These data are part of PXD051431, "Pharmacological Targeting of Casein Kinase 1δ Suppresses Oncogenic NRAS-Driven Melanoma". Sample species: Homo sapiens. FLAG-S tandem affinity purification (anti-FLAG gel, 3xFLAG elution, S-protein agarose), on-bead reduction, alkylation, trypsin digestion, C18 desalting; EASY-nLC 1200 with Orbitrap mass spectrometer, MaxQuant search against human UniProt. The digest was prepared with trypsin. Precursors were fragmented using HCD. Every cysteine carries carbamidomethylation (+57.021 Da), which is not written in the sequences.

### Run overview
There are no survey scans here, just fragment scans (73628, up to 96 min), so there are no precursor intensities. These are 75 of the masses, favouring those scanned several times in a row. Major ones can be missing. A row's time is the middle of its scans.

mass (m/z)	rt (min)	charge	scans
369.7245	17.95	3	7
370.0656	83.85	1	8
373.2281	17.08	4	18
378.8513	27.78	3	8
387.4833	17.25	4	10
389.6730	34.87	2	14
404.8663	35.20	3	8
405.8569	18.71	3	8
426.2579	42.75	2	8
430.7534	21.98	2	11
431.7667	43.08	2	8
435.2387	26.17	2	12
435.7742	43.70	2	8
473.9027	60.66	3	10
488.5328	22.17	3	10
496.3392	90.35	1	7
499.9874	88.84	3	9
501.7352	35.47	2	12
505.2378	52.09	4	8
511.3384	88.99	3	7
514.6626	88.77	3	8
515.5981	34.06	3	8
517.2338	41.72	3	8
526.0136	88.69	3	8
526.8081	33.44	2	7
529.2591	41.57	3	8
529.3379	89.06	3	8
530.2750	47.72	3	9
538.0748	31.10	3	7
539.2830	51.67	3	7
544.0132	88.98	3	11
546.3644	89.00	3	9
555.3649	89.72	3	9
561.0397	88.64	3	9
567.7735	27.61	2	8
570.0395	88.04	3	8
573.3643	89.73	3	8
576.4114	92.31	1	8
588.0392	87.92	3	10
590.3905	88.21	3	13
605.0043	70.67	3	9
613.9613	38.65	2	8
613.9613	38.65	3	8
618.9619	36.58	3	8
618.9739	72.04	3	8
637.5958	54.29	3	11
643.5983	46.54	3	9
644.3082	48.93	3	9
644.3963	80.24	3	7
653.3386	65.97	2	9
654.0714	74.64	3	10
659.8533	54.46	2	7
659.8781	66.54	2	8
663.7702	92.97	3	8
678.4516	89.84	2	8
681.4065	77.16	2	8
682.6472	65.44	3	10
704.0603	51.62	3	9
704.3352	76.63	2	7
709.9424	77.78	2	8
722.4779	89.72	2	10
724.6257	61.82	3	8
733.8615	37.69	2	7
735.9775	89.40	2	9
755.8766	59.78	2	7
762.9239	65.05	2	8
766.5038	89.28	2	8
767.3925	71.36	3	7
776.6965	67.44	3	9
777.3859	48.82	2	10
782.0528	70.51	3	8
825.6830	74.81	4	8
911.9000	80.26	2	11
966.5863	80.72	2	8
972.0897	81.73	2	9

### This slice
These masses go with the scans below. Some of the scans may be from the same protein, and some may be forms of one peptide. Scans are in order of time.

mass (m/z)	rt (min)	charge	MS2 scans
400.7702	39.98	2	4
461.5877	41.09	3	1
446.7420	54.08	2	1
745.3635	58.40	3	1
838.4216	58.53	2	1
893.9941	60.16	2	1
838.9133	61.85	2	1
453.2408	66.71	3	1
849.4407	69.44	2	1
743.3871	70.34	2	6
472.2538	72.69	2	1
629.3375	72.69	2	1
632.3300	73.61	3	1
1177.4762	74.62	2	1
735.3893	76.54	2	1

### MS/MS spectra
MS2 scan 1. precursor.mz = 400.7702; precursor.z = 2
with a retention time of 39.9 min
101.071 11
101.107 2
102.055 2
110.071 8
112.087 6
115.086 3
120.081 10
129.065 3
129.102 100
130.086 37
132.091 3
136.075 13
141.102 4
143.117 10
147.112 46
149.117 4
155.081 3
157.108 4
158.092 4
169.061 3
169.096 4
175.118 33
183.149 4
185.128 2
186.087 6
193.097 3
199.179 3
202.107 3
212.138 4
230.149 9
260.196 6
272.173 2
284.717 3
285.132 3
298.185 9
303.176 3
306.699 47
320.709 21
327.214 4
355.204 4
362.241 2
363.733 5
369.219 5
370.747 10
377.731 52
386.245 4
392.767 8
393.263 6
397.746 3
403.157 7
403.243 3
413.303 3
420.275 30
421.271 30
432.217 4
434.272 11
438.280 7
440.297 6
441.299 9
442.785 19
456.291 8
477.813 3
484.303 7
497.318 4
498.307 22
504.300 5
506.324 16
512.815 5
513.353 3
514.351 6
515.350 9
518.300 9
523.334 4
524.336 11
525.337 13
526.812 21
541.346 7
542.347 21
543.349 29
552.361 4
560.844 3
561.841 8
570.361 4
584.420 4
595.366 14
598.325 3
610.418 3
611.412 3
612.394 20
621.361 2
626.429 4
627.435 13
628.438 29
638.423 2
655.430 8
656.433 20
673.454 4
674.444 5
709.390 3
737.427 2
Peptide call: none found

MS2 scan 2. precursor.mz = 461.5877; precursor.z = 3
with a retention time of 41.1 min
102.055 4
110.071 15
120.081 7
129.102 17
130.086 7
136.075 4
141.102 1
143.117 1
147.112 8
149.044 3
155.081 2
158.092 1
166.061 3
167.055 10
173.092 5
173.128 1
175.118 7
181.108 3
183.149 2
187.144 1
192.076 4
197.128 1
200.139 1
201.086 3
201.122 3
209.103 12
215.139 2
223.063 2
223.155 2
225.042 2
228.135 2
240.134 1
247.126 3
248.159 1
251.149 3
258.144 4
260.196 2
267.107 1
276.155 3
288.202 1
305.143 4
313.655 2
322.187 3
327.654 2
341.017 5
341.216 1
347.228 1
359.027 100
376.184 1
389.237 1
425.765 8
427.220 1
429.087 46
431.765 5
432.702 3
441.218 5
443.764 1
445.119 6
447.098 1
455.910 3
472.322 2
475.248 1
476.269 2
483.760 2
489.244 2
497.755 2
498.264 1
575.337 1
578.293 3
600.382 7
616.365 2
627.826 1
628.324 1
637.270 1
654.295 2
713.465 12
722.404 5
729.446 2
Peptide call: KVCEHLNLLEK (99%)
Source protein: Band 4.1-like protein 3 (EPB41L3, Q9Y2J2) (or a close relative)
Peak annotations: 102.055 [E immonium], 110.071 [H immonium], 129.102 [y1-H2O], 130.086 [y1-NH3], 147.112 [y1], 258.144 [y2-H2O], 276.155 [y2], 327.654 [b5++], 389.237 [y3], 432.702 [b7-NH3++], 441.218 [b7++], 455.910 [p-NH3+++], 489.244 [b8-NH3++], 497.755 [b8++], 578.293 [y9++], 616.365 [y5], 627.826 [y10++], 628.324 [y10++ 13C], 637.270 [b5-NH3], 654.295 [b5], 729.446 [y6]

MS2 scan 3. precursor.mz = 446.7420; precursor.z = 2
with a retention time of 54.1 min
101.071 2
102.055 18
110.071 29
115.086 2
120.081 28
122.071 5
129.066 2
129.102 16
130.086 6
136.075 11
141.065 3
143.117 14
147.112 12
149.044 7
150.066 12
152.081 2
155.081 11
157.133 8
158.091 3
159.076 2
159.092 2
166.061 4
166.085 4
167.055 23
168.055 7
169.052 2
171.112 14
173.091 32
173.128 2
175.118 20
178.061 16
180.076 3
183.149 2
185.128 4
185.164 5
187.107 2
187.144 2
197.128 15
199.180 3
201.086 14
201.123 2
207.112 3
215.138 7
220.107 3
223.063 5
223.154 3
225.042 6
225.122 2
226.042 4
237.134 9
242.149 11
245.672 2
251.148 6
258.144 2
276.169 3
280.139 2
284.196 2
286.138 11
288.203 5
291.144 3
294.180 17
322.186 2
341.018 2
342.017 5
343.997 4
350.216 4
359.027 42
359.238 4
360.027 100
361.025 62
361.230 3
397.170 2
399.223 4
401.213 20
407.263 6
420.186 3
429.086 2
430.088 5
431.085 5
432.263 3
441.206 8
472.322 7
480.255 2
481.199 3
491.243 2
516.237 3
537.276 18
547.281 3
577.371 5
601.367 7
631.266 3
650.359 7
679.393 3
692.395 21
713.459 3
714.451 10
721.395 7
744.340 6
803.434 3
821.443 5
Peptide call: AEDGLLFK (90%)
Source protein: High affinity cationic amino acid transporter 1 (SLC7A1, P30825) (or a close relative)
Peak annotations: 102.055 [E immonium], 120.081 [F immonium], 129.102 [y1-H2O], 130.086 [y1-NH3], 147.112 [y1], 173.091 [a2], 201.086 [b2], 276.169 [y2-H2O], 294.180 [y2], 407.263 [y3], 577.371 [y5], 692.395 [y6], 803.434 [y7-H2O], 821.443 [y7]

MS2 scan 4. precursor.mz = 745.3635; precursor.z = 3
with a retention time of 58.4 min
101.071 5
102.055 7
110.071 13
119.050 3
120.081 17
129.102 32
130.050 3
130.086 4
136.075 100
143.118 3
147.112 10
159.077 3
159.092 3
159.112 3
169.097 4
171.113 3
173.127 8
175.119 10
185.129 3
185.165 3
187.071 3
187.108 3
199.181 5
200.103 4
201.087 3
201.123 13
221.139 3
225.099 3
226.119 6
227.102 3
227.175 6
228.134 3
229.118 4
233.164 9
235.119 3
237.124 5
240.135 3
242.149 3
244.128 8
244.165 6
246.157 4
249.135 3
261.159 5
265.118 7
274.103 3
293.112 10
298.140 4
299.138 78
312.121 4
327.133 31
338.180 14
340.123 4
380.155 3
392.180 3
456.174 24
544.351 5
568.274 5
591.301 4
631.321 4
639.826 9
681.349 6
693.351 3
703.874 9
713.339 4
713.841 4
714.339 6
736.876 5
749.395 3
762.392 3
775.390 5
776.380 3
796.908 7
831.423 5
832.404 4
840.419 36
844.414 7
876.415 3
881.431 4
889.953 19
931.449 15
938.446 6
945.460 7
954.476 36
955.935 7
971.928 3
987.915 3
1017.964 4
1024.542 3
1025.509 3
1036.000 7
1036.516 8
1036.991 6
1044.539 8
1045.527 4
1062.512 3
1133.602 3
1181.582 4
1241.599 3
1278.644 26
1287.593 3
Peptide call: YYEVSADKPHLSYLTEYR (99%)
Source protein: Coronin-2A (CORO2A, Q92828)
Peak annotations: 102.055 [E immonium], 110.071 [H immonium], 136.075 [Y immonium], 159.077 [int(SA)], 159.112 [int(VS-CO)], 169.097 [int(VS-H2O)], 173.127 [int(LS-CO)], 175.119 [y1], 187.071 [int(AD)], 187.108 [int(VS)], 201.123 [int(LS)], 229.118 [int(EV)], 235.119 [int(PH)], 244.128 [int(DK)], 265.118 [int(YE-CO)], 274.103 [int(SAD)], 293.112 [int(YE)], 299.138 [a2], 327.133 [b2], 338.180 [y2], 392.180 [int(YEV)], 456.174 [b3], 568.274 [y4], 591.301 [y9++], 631.321 [y10-NH3++], 639.826 [y10++], 681.349 [y5], 703.874 [y11++], 796.908 [y13++], 831.423 [y14-H2O++], 840.419 [y14++], 844.414 [y6], 881.431 [y15-NH3++], 889.953 [y15++], 931.449 [y7], 945.460 [y16-H2O++], 954.476 [y16++], 1036.000 [y17++], 1044.539 [y8], 1181.582 [y9], 1278.644 [y10]

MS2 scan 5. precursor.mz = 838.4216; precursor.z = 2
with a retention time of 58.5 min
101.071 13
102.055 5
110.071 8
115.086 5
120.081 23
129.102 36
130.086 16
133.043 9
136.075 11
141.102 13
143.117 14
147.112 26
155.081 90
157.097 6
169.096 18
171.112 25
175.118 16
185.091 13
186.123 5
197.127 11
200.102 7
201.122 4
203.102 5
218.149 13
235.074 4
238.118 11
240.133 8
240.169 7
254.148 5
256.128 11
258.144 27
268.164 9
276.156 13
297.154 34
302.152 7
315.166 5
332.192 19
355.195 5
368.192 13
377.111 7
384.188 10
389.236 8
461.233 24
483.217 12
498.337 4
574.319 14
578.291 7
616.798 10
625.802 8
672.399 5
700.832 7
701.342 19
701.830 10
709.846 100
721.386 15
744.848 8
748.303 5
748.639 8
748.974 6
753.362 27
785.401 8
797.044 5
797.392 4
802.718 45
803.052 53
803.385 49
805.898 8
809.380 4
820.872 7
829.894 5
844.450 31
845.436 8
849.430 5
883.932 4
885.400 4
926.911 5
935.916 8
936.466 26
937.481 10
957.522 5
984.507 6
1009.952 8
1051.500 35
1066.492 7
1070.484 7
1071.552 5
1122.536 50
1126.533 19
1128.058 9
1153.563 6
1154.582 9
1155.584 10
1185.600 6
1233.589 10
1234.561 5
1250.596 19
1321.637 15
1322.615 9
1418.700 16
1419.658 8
Peptide call: GLSPAQADSQFLENAK (99%)
Source protein: Band 4.1-like protein 2 (EPB41L2, O43491)
Peak annotations: 101.071 [Q immonium], 102.055 [E immonium], 120.081 [F immonium], 129.102 [y1-H2O], 130.086 [y1-NH3], 141.102 [int(PA-CO)], 143.117 [a2], 147.112 [y1], 157.097 [int(SP-CO)], 169.096 [int(PA)], 171.112 [b2], 185.091 [int(SP)], 200.102 [int(AQ)], 201.122 [y2-NH3], 218.149 [y2], 238.118 [int(SPA-H2O)], 240.133 [b3-H2O], 256.128 [int(SPA)], 258.144 [b3], 297.154 [int(PAQ)], 315.166 [y3-NH3], 332.192 [y3], 355.195 [b4], 368.192 [int(PAQA)], 384.188 [int(SPAQ)], 461.233 [y4], 483.217 [int(PAQAD)], 574.319 [y5], 616.798 [y11-H2O++], 625.802 [y11++], 709.846 [y13++], 721.386 [y6], 744.848 [y14-NH3++], 753.362 [y14++], 809.380 [b9-H2O], 829.894 [p-NH3++], 1051.500 [y9], 1122.536 [y10], 1250.596 [y11], 1321.637 [y12]

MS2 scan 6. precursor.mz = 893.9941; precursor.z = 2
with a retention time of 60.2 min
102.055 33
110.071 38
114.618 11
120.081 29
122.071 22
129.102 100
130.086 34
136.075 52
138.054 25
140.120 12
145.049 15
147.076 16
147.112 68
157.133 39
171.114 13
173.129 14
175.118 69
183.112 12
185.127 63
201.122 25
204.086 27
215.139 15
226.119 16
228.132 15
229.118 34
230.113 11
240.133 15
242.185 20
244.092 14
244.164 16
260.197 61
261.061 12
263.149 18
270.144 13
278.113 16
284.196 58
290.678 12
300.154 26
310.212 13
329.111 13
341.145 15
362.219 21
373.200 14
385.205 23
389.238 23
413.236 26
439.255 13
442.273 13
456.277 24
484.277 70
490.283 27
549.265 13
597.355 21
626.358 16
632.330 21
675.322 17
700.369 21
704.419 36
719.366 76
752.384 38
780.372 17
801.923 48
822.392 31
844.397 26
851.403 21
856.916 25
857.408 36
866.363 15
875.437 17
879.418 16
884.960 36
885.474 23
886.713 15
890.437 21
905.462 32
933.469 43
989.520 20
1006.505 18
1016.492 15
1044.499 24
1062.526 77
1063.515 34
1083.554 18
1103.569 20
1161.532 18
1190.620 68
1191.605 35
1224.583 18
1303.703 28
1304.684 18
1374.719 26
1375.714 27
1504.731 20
Peptide call: ALVEALKENDTLTEIK (99%)
Source protein: Tropomodulin-2 (TMOD2, Q9NZR1)
Peak annotations: 102.055 [E immonium], 129.102 [y1-H2O], 130.086 [y1-NH3], 147.112 [y1], 157.133 [a2], 185.127 [b2], 242.185 [y2-H2O], 260.197 [y2], 284.196 [b3], 300.154 [int(VEA)], 389.238 [y3], 413.236 [b4], 456.277 [a5], 484.277 [b5], 490.283 [y4], 597.355 [b6], 704.419 [y6], 752.384 [y13++], 801.923 [y14++], 885.474 [p-NH3++], 933.469 [y8], 1044.499 [y9-H2O], 1062.526 [y9], 1083.554 [b10], 1190.620 [y10], 1303.703 [y11], 1374.719 [y12], 1375.714 [y12 13C]

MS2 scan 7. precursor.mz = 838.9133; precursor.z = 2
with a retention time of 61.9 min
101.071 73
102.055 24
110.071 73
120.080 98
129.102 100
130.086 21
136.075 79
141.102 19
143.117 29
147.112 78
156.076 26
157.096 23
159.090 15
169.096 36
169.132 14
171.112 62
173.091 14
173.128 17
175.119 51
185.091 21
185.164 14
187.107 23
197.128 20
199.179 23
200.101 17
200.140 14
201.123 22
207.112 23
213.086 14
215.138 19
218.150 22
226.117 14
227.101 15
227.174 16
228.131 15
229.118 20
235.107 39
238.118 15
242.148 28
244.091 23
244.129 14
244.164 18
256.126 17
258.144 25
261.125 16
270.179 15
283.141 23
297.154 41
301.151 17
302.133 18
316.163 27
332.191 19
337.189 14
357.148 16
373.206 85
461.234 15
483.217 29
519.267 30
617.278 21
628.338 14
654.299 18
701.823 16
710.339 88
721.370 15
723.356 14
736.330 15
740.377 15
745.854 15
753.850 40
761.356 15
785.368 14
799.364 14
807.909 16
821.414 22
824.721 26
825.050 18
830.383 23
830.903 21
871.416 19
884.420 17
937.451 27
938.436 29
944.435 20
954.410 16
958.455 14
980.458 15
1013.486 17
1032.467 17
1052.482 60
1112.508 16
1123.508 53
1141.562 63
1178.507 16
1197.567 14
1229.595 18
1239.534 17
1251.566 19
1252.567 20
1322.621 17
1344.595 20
Against scan 5, the neutral mass is about 0.98 Da heavier. Shared peaks include that scan's b2, b3, y1, y2, y3 and y4. Shifted by that mass, divided by the ion's charge: that scan's y9 to 1052.482, y10 to 1123.508, y11 to 1251.566, y12 to 1322.621, y13++ to 710.339.
Peptide call: GLSPAQADSQ[Deamidated]FLENAK (95%)
Source protein: Band 4.1-like protein 2 (EPB41L2, O43491)
Peak annotations: 101.071 [Q immonium], 102.055 [E immonium], 120.080 [F immonium], 129.102 [y1-H2O], 130.086 [y1-NH3], 143.117 [a2], 147.112 [y1], 171.112 [b2], 200.140 [y2-H2O], 201.123 [y2-NH3], 218.150 [y2], 238.118 [int(SPA-H2O)], 256.126 [int(SPA)], 258.144 [b3], 297.154 [int(PAQ)], 332.191 [y3], 337.189 [b4-H2O], 461.234 [y4], 483.217 [int(PAQAD)], 701.823 [y13-NH3++], 710.339 [y13++], 753.850 [y14++], 830.383 [p-NH3++], 937.451 [y8], 1052.482 [y9], 1123.508 [y10], 1251.566 [y11], 1252.567 [y11 13C], 1322.621 [y12]

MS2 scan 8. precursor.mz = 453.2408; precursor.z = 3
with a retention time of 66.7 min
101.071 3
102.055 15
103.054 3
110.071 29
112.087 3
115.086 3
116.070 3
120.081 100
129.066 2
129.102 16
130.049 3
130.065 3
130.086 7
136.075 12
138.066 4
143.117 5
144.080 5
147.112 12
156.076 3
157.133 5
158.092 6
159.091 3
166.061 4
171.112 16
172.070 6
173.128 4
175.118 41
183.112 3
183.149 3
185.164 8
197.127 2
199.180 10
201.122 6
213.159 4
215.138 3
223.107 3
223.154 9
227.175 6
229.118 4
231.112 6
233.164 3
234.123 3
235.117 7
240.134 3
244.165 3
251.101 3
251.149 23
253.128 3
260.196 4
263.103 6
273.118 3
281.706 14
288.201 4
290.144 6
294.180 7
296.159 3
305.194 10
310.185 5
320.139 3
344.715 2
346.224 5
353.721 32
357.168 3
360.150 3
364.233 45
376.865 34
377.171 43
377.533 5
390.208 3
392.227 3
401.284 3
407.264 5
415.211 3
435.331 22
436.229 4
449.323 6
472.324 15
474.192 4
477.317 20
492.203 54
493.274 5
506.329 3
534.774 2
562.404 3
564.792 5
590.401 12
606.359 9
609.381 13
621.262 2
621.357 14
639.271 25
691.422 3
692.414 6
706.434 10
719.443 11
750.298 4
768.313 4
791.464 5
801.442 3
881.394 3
Peptide call: LLHILEFDSDR (99%)
Source protein: Phospholipid-transporting ATPase IF (ATP11B, Q9Y2G3)
Peak annotations: 102.055 [E immonium], 110.071 [H immonium], 112.087 [R-NH3 immonium], 120.081 [F immonium], 158.092 [y1-NH3], 175.118 [y1], 199.180 [a2], 223.154 [int(LH-CO)], 227.175 [b2], 251.149 [int(LH)], 263.103 [int(FD)], 273.118 [y2-NH3], 290.144 [y2], 320.139 [y5++], 346.224 [b3-H2O], 360.150 [y3-NH3], 364.233 [b3], 449.323 [a4], 474.192 [y4-H2O], 477.317 [b4], 492.203 [y4], 493.274 [int(HILE)], 562.404 [a5], 590.401 [b5], 621.262 [y5-H2O], 639.271 [y5], 719.443 [b6], 750.298 [y6-H2O], 768.313 [y6], 881.394 [y7]

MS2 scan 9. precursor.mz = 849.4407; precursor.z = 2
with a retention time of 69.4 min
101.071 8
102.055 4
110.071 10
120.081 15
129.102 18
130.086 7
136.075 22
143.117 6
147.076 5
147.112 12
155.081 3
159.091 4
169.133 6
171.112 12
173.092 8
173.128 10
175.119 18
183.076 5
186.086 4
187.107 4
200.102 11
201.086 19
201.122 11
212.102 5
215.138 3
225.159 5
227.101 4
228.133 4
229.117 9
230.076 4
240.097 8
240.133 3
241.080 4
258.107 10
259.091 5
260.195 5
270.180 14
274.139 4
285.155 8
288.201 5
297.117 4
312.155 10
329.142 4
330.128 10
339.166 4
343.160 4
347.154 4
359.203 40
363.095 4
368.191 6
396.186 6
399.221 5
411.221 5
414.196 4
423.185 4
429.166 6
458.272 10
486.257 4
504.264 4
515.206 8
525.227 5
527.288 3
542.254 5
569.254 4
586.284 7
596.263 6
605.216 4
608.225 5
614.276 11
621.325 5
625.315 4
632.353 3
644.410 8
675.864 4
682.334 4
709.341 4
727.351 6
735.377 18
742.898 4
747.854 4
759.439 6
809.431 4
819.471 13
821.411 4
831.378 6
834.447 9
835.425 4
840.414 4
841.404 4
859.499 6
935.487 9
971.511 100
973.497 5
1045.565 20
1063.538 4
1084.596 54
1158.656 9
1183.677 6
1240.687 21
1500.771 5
Peptide call: AEEQGVLPDDLSGVIR (99%)
Source protein: Guanine nucleotide-binding protein G(i) subunit alpha-2 (GNAI2, P04899)
Peak annotations: 101.071 [Q immonium], 102.055 [E immonium], 173.092 [a2], 175.119 [y1], 183.076 [b2-H2O], 201.086 [b2], 270.180 [int(GVL)], 285.155 [int(QGV)], 288.201 [y2], 330.128 [b3], 414.196 [int(EQGV)], 486.257 [y9++], 515.206 [b5], 586.284 [a6], 596.263 [b6-H2O], 614.276 [b6], 644.410 [y6], 675.864 [y13-H2O++], 709.341 [b7-H2O], 727.351 [b7], 759.439 [y7], 971.511 [y9], 1084.596 [y10], 1183.677 [y11], 1240.687 [y12]

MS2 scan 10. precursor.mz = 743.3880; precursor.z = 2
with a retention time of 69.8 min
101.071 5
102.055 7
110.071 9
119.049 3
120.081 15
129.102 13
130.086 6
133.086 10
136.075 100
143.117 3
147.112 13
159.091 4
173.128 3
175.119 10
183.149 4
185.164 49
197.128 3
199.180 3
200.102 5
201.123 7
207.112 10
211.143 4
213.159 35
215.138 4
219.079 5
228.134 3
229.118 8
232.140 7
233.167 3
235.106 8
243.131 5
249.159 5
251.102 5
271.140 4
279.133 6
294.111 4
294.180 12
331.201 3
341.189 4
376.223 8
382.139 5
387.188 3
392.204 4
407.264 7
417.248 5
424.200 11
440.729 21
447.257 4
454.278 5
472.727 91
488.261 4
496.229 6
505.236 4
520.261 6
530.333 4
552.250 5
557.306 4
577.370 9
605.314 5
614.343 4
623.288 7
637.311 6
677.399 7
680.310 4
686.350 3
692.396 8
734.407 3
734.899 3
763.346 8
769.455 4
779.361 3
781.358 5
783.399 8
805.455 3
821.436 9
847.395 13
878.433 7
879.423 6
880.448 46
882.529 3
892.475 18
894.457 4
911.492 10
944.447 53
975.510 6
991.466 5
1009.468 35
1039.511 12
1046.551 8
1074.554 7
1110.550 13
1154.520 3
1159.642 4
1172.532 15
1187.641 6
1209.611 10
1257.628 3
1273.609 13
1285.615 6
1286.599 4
Relative to scan 3, the neutral mass is about 593.29 Da heavier. Recurring here: scan 3's y1, y2, y3, y5, y6 and y7.
Peptide call: VIYAM[Oxidation]AEDGLLFK (99%)
Source protein: High affinity cationic amino acid transporter 1 (SLC7A1, P30825) (or a close relative)
Peak annotations: 102.055 [E immonium], 120.081 [F immonium], 129.102 [y1-H2O], 130.086 [y1-NH3], 136.075 [Y immonium], 147.112 [y1], 185.164 [a2], 213.159 [b2], 294.180 [y2], 376.223 [b3], 382.139 [int(YAM[Oxidation])], 407.264 [y3], 447.257 [b4], 488.261 [y9-CH4SO++], 520.261 [y9++], 577.370 [y5], 605.314 [y11-CH4SO++], 637.311 [y11++], 692.396 [y6], 821.436 [y7], 892.475 [y8], 975.510 [y9-CH4SO], 1039.511 [y9], 1046.551 [y10-CH4SO], 1110.550 [y10], 1209.611 [y11-CH4SO], 1273.609 [y11]

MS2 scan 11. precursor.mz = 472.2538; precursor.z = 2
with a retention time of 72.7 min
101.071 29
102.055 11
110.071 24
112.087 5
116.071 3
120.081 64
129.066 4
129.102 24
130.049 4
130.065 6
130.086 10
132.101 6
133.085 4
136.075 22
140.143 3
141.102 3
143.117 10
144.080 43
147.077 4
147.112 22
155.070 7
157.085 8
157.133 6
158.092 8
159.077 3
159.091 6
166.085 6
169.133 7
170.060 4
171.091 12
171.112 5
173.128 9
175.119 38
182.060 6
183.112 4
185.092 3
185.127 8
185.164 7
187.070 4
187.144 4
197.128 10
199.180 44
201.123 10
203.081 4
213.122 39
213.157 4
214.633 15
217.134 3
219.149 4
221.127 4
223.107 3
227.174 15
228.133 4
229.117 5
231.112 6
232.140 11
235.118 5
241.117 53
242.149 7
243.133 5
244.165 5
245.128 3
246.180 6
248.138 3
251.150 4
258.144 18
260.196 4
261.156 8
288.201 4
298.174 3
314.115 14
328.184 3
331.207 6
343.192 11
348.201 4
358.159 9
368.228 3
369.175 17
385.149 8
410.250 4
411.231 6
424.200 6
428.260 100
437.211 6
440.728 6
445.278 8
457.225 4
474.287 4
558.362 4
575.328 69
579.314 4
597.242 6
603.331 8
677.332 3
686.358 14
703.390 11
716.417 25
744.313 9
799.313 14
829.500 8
Peptide call: KDPEWLR (40%); else another sequence or form (60%)
Source protein: Polycomb protein SUZ12 (SUZ12, Q15022), if the peptide is right
Peak annotations: 102.055 [E immonium], 112.087 [R-NH3 immonium], 158.092 [y1-NH3], 159.091 [W immonium], 175.119 [y1], 288.201 [y2], 474.287 [y3], 603.331 [y4]

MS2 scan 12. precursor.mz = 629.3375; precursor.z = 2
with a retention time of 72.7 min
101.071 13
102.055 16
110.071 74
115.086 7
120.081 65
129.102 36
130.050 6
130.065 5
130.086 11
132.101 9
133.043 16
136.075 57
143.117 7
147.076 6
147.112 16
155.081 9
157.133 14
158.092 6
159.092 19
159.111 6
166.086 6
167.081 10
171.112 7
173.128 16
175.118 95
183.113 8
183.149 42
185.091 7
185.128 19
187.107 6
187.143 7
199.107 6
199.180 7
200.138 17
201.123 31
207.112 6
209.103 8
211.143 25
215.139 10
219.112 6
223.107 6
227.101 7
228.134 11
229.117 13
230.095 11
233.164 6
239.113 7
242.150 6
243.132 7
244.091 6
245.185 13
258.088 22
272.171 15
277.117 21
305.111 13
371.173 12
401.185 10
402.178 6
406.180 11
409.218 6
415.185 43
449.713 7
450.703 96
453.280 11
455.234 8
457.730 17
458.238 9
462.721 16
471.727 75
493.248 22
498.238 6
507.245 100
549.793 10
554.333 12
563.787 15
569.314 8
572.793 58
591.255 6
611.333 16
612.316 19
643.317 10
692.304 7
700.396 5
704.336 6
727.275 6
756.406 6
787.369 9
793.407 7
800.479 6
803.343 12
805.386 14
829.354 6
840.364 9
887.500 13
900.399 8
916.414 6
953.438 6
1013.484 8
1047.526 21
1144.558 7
Peptide call: LPCSFVTHALL (99%)
Source protein: Band 4.1-like protein 2 (EPB41L2, O43491) (or a close relative)
Peak annotations: 110.071 [H immonium], 120.081 [F immonium], 132.101 [y1], 133.043 [C(cam) immonium], 183.149 [a2], 211.143 [b2], 245.185 [y2], 371.173 [b3], 409.218 [int(VTHA)], 453.280 [y4], 462.721 [b8-H2O++], 471.727 [b8++], 498.238 [b9-H2O++], 507.245 [b9++], 554.333 [y5], 563.787 [b10++], 572.793 [y10++], 591.255 [int(PCSFV)], 692.304 [int(PCSFVT)], 704.336 [b6], 805.386 [b7], 887.500 [y8], 1013.484 [b9], 1047.526 [y9]

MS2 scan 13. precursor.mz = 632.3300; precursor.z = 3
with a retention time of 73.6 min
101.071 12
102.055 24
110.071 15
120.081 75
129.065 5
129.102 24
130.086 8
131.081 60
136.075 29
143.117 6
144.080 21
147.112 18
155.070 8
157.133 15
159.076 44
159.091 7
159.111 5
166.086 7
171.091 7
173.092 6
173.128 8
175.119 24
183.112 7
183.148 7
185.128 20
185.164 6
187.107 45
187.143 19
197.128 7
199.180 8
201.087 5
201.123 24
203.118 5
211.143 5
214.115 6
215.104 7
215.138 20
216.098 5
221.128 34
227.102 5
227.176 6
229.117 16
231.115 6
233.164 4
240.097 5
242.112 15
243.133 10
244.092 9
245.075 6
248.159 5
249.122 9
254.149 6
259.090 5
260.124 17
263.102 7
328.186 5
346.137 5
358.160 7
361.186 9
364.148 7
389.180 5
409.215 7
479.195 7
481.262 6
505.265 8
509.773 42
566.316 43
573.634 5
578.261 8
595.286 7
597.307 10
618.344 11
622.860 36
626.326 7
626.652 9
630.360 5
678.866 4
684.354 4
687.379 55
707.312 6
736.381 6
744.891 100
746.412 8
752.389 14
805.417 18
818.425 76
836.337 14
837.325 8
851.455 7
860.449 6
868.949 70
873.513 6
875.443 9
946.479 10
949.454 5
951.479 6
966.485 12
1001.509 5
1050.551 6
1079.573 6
Peptide call: SATFDELIGRPIGEFSR (99%)
Source protein: High affinity cationic amino acid transporter 1 (SLC7A1, P30825)
Peak annotations: 102.055 [E immonium], 120.081 [F immonium], 131.081 [a2], 159.076 [b2], 173.092 [int(AT)], 175.119 [y1], 183.148 [int(PI-CO)], 199.180 [int(LI-CO)], 211.143 [int(PI)], 215.138 [int(EL-CO)], 221.128 [int(TF-CO)], 227.176 [int(LI)], 242.112 [b3-H2O], 243.133 [int(EL)], 245.075 [int(DE)], 249.122 [int(TF)], 260.124 [b3], 263.102 [int(FD)], 346.137 [int(TFD-H2O)], 358.160 [int(DEL)], 364.148 [int(TFD)], 389.180 [b4-H2O], 409.215 [y3], 481.262 [y8++], 509.773 [y9++], 566.316 [y10++], 578.261 [y5-NH3], 595.286 [y5], 622.860 [y11++], 626.326 [p-H2O+++], 626.652 [p-NH3+++], 678.866 [y12-NH3++], 687.379 [y12++], 736.381 [y13-NH3++], 744.891 [y13++], 805.417 [y7], 818.425 [y14++], 868.949 [y15++], 1001.509 [y9-NH3]

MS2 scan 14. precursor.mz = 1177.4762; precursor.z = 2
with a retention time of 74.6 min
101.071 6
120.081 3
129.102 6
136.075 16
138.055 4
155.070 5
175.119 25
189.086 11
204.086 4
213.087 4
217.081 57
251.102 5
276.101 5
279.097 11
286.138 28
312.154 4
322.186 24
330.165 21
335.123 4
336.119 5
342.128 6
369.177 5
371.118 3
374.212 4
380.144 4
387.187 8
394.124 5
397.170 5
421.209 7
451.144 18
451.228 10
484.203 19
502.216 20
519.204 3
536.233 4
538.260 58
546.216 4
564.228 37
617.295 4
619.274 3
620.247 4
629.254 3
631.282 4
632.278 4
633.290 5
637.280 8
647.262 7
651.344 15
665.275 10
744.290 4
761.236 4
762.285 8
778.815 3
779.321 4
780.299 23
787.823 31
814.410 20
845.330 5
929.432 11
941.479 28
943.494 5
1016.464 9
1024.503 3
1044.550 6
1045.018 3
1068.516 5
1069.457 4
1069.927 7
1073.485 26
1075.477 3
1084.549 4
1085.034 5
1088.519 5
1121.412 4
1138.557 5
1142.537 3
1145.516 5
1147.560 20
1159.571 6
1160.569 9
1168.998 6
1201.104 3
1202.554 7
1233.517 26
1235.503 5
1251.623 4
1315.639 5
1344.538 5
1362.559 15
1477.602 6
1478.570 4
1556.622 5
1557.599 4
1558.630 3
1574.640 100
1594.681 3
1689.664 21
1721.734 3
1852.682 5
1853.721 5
Peptide call: SELGDYDPDECGSDYISEFR (99%)
Source protein: Band 4.1-like protein 3 (EPB41L3, Q9Y2J2)
Peak annotations: 120.081 [F immonium], 136.075 [Y immonium], 175.119 [y1], 189.086 [a2], 213.087 [int(DP)], 217.081 [b2], 251.102 [int(DY-CO)], 279.097 [int(DY)], 286.138 [int(LGD)], 312.154 [b3-H2O], 322.186 [y2], 330.165 [b3], 336.119 [int(GDY)], 342.128 [int(PDE)], 369.177 [b4-H2O], 387.187 [b4], 394.124 [int(DYD)], 451.144 [int(GDYD)], 451.228 [y3], 484.203 [b5-H2O], 502.216 [b5], 538.260 [y4], 637.280 [a6], 647.262 [b6-H2O], 651.344 [y5], 665.275 [b6], 762.285 [b7-H2O], 778.815 [y13-H2O++], 779.321 [y13-H2O++ 13C], 780.299 [b7], 787.823 [y13++], 814.410 [y6], 845.330 [y14++], 929.432 [y7], 1016.464 [y8], 1073.485 [y9], 1233.517 [y10], 1344.538 [y11-H2O], 1362.559 [y11], 1556.622 [y13-H2O], 1557.599 [y13-NH3], 1574.640 [y13], 1689.664 [y14]

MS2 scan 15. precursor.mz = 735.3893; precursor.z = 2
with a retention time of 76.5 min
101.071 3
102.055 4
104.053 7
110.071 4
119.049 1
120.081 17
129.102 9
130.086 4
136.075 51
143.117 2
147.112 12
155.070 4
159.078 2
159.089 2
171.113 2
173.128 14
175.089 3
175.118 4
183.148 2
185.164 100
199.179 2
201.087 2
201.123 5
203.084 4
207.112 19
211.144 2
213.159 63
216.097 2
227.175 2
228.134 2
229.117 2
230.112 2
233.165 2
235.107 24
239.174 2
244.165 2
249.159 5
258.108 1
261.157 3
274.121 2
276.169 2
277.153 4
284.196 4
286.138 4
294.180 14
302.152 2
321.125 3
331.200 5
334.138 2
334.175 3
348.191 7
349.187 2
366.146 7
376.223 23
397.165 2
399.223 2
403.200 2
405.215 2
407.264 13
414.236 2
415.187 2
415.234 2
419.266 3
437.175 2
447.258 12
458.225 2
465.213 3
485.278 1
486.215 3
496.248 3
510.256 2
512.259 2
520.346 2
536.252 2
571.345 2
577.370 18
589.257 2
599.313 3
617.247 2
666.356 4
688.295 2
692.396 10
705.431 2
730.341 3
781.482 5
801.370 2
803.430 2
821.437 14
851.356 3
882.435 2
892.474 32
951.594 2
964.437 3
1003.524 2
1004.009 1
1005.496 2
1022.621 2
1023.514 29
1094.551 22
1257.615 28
Relative to scan 10, the neutral mass is about 16.00 Da lighter. The peaks in common include that scan's b4, y1, y2, y3, y5, y6, y7 and y8. Moved by the same mass, divided by the ion's charge: that scan's y9 to 1023.514, y9++ to 512.259, y10 to 1094.551, y11 to 1257.615.
Peptide call: VIYAMAEDGLLFK (99%)
Source protein: High affinity cationic amino acid transporter 1 (SLC7A1, P30825) (or a close relative)
Peak annotations: 102.055 [E immonium], 104.053 [M immonium], 120.081 [F immonium], 129.102 [y1-H2O], 130.086 [y1-NH3], 136.075 [Y immonium], 143.117 [int(GL-CO)], 147.112 [y1], 171.113 [int(GL)], 175.089 [int(AM-CO)], 185.164 [a2], 199.179 [int(LL-CO)], 201.087 [int(AE)], 203.084 [int(AM)], 207.112 [int(YA-CO)], 213.159 [b2], 227.175 [int(LL)], 233.165 [int(LF-CO)], 235.107 [int(YA)], 261.157 [int(LF)], 274.121 [int(AMA)], 276.169 [y2-H2O], 277.153 [y2-NH3], 284.196 [int(GLL)], 286.138 [int(DGL)], 294.180 [y2], 348.191 [int(IYA)], 366.146 [int(YAM)], 376.223 [b3], 399.223 [int(DGLL)], 407.264 [y3], 419.266 [a4], 447.258 [b4], 512.259 [y9++], 520.346 [y4], 577.370 [y5], 692.396 [y6], 803.430 [y7-H2O], 821.437 [y7], 892.474 [y8], 1005.496 [y9-H2O], 1023.514 [y9], 1094.551 [y10], 1257.615 [y11]

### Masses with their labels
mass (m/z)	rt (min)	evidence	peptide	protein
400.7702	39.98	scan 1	unlabelled	-
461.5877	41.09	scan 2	KVCEHLNLLEK	EPB41L3 (or a close relative)
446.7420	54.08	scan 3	AEDGLLFK	SLC7A1 (or a close relative)
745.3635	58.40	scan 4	YYEVSADKPHLSYLTEYR	CORO2A
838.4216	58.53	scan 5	GLSPAQADSQFLENAK	EPB41L2
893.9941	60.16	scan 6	ALVEALKENDTLTEIK	TMOD2
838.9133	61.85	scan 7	GLSPAQADSQ[Deamidated]FLENAK	EPB41L2
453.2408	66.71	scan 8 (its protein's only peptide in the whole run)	LLHILEFDSDR	ATP11B (rests on one peptide)
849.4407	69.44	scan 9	AEEQGVLPDDLSGVIR	GNAI2
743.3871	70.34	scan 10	VIYAM[Oxidation]AEDGLLFK	SLC7A1 (or a close relative)
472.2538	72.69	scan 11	KDPEWLR (only a guess)	SUZ12, if the peptide is right
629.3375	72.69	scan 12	LPCSFVTHALL	EPB41L2 (or a close relative)
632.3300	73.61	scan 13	SATFDELIGRPIGEFSR	SLC7A1
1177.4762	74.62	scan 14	SELGDYDPDECGSDYISEFR	EPB41L3
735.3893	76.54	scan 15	VIYAMAEDGLLFK	SLC7A1 (or a close relative)

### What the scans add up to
- Scans 2 and 14: 2 peptides of Band 4.1-like protein 3 (EPB41L3, Q9Y2J2). These scans cover residues 138-148 and 235-254 of its 1087 residues. 1 of the peptides could also come from a close relative.
- Scans 3, 10, 13 and 15: 3 peptides of High affinity cationic amino acid transporter 1 (SLC7A1, P30825). These scans cover residues 133-149 and 361-373 of its 629 residues. 2 of the peptides could also come from a close relative.
- Scans 5, 7 and 12: 2 peptides of Band 4.1-like protein 2 (EPB41L2, O43491). These scans cover residues 326-336 and 384-399 of its 1005 residues. 1 of the peptides could also come from a close relative.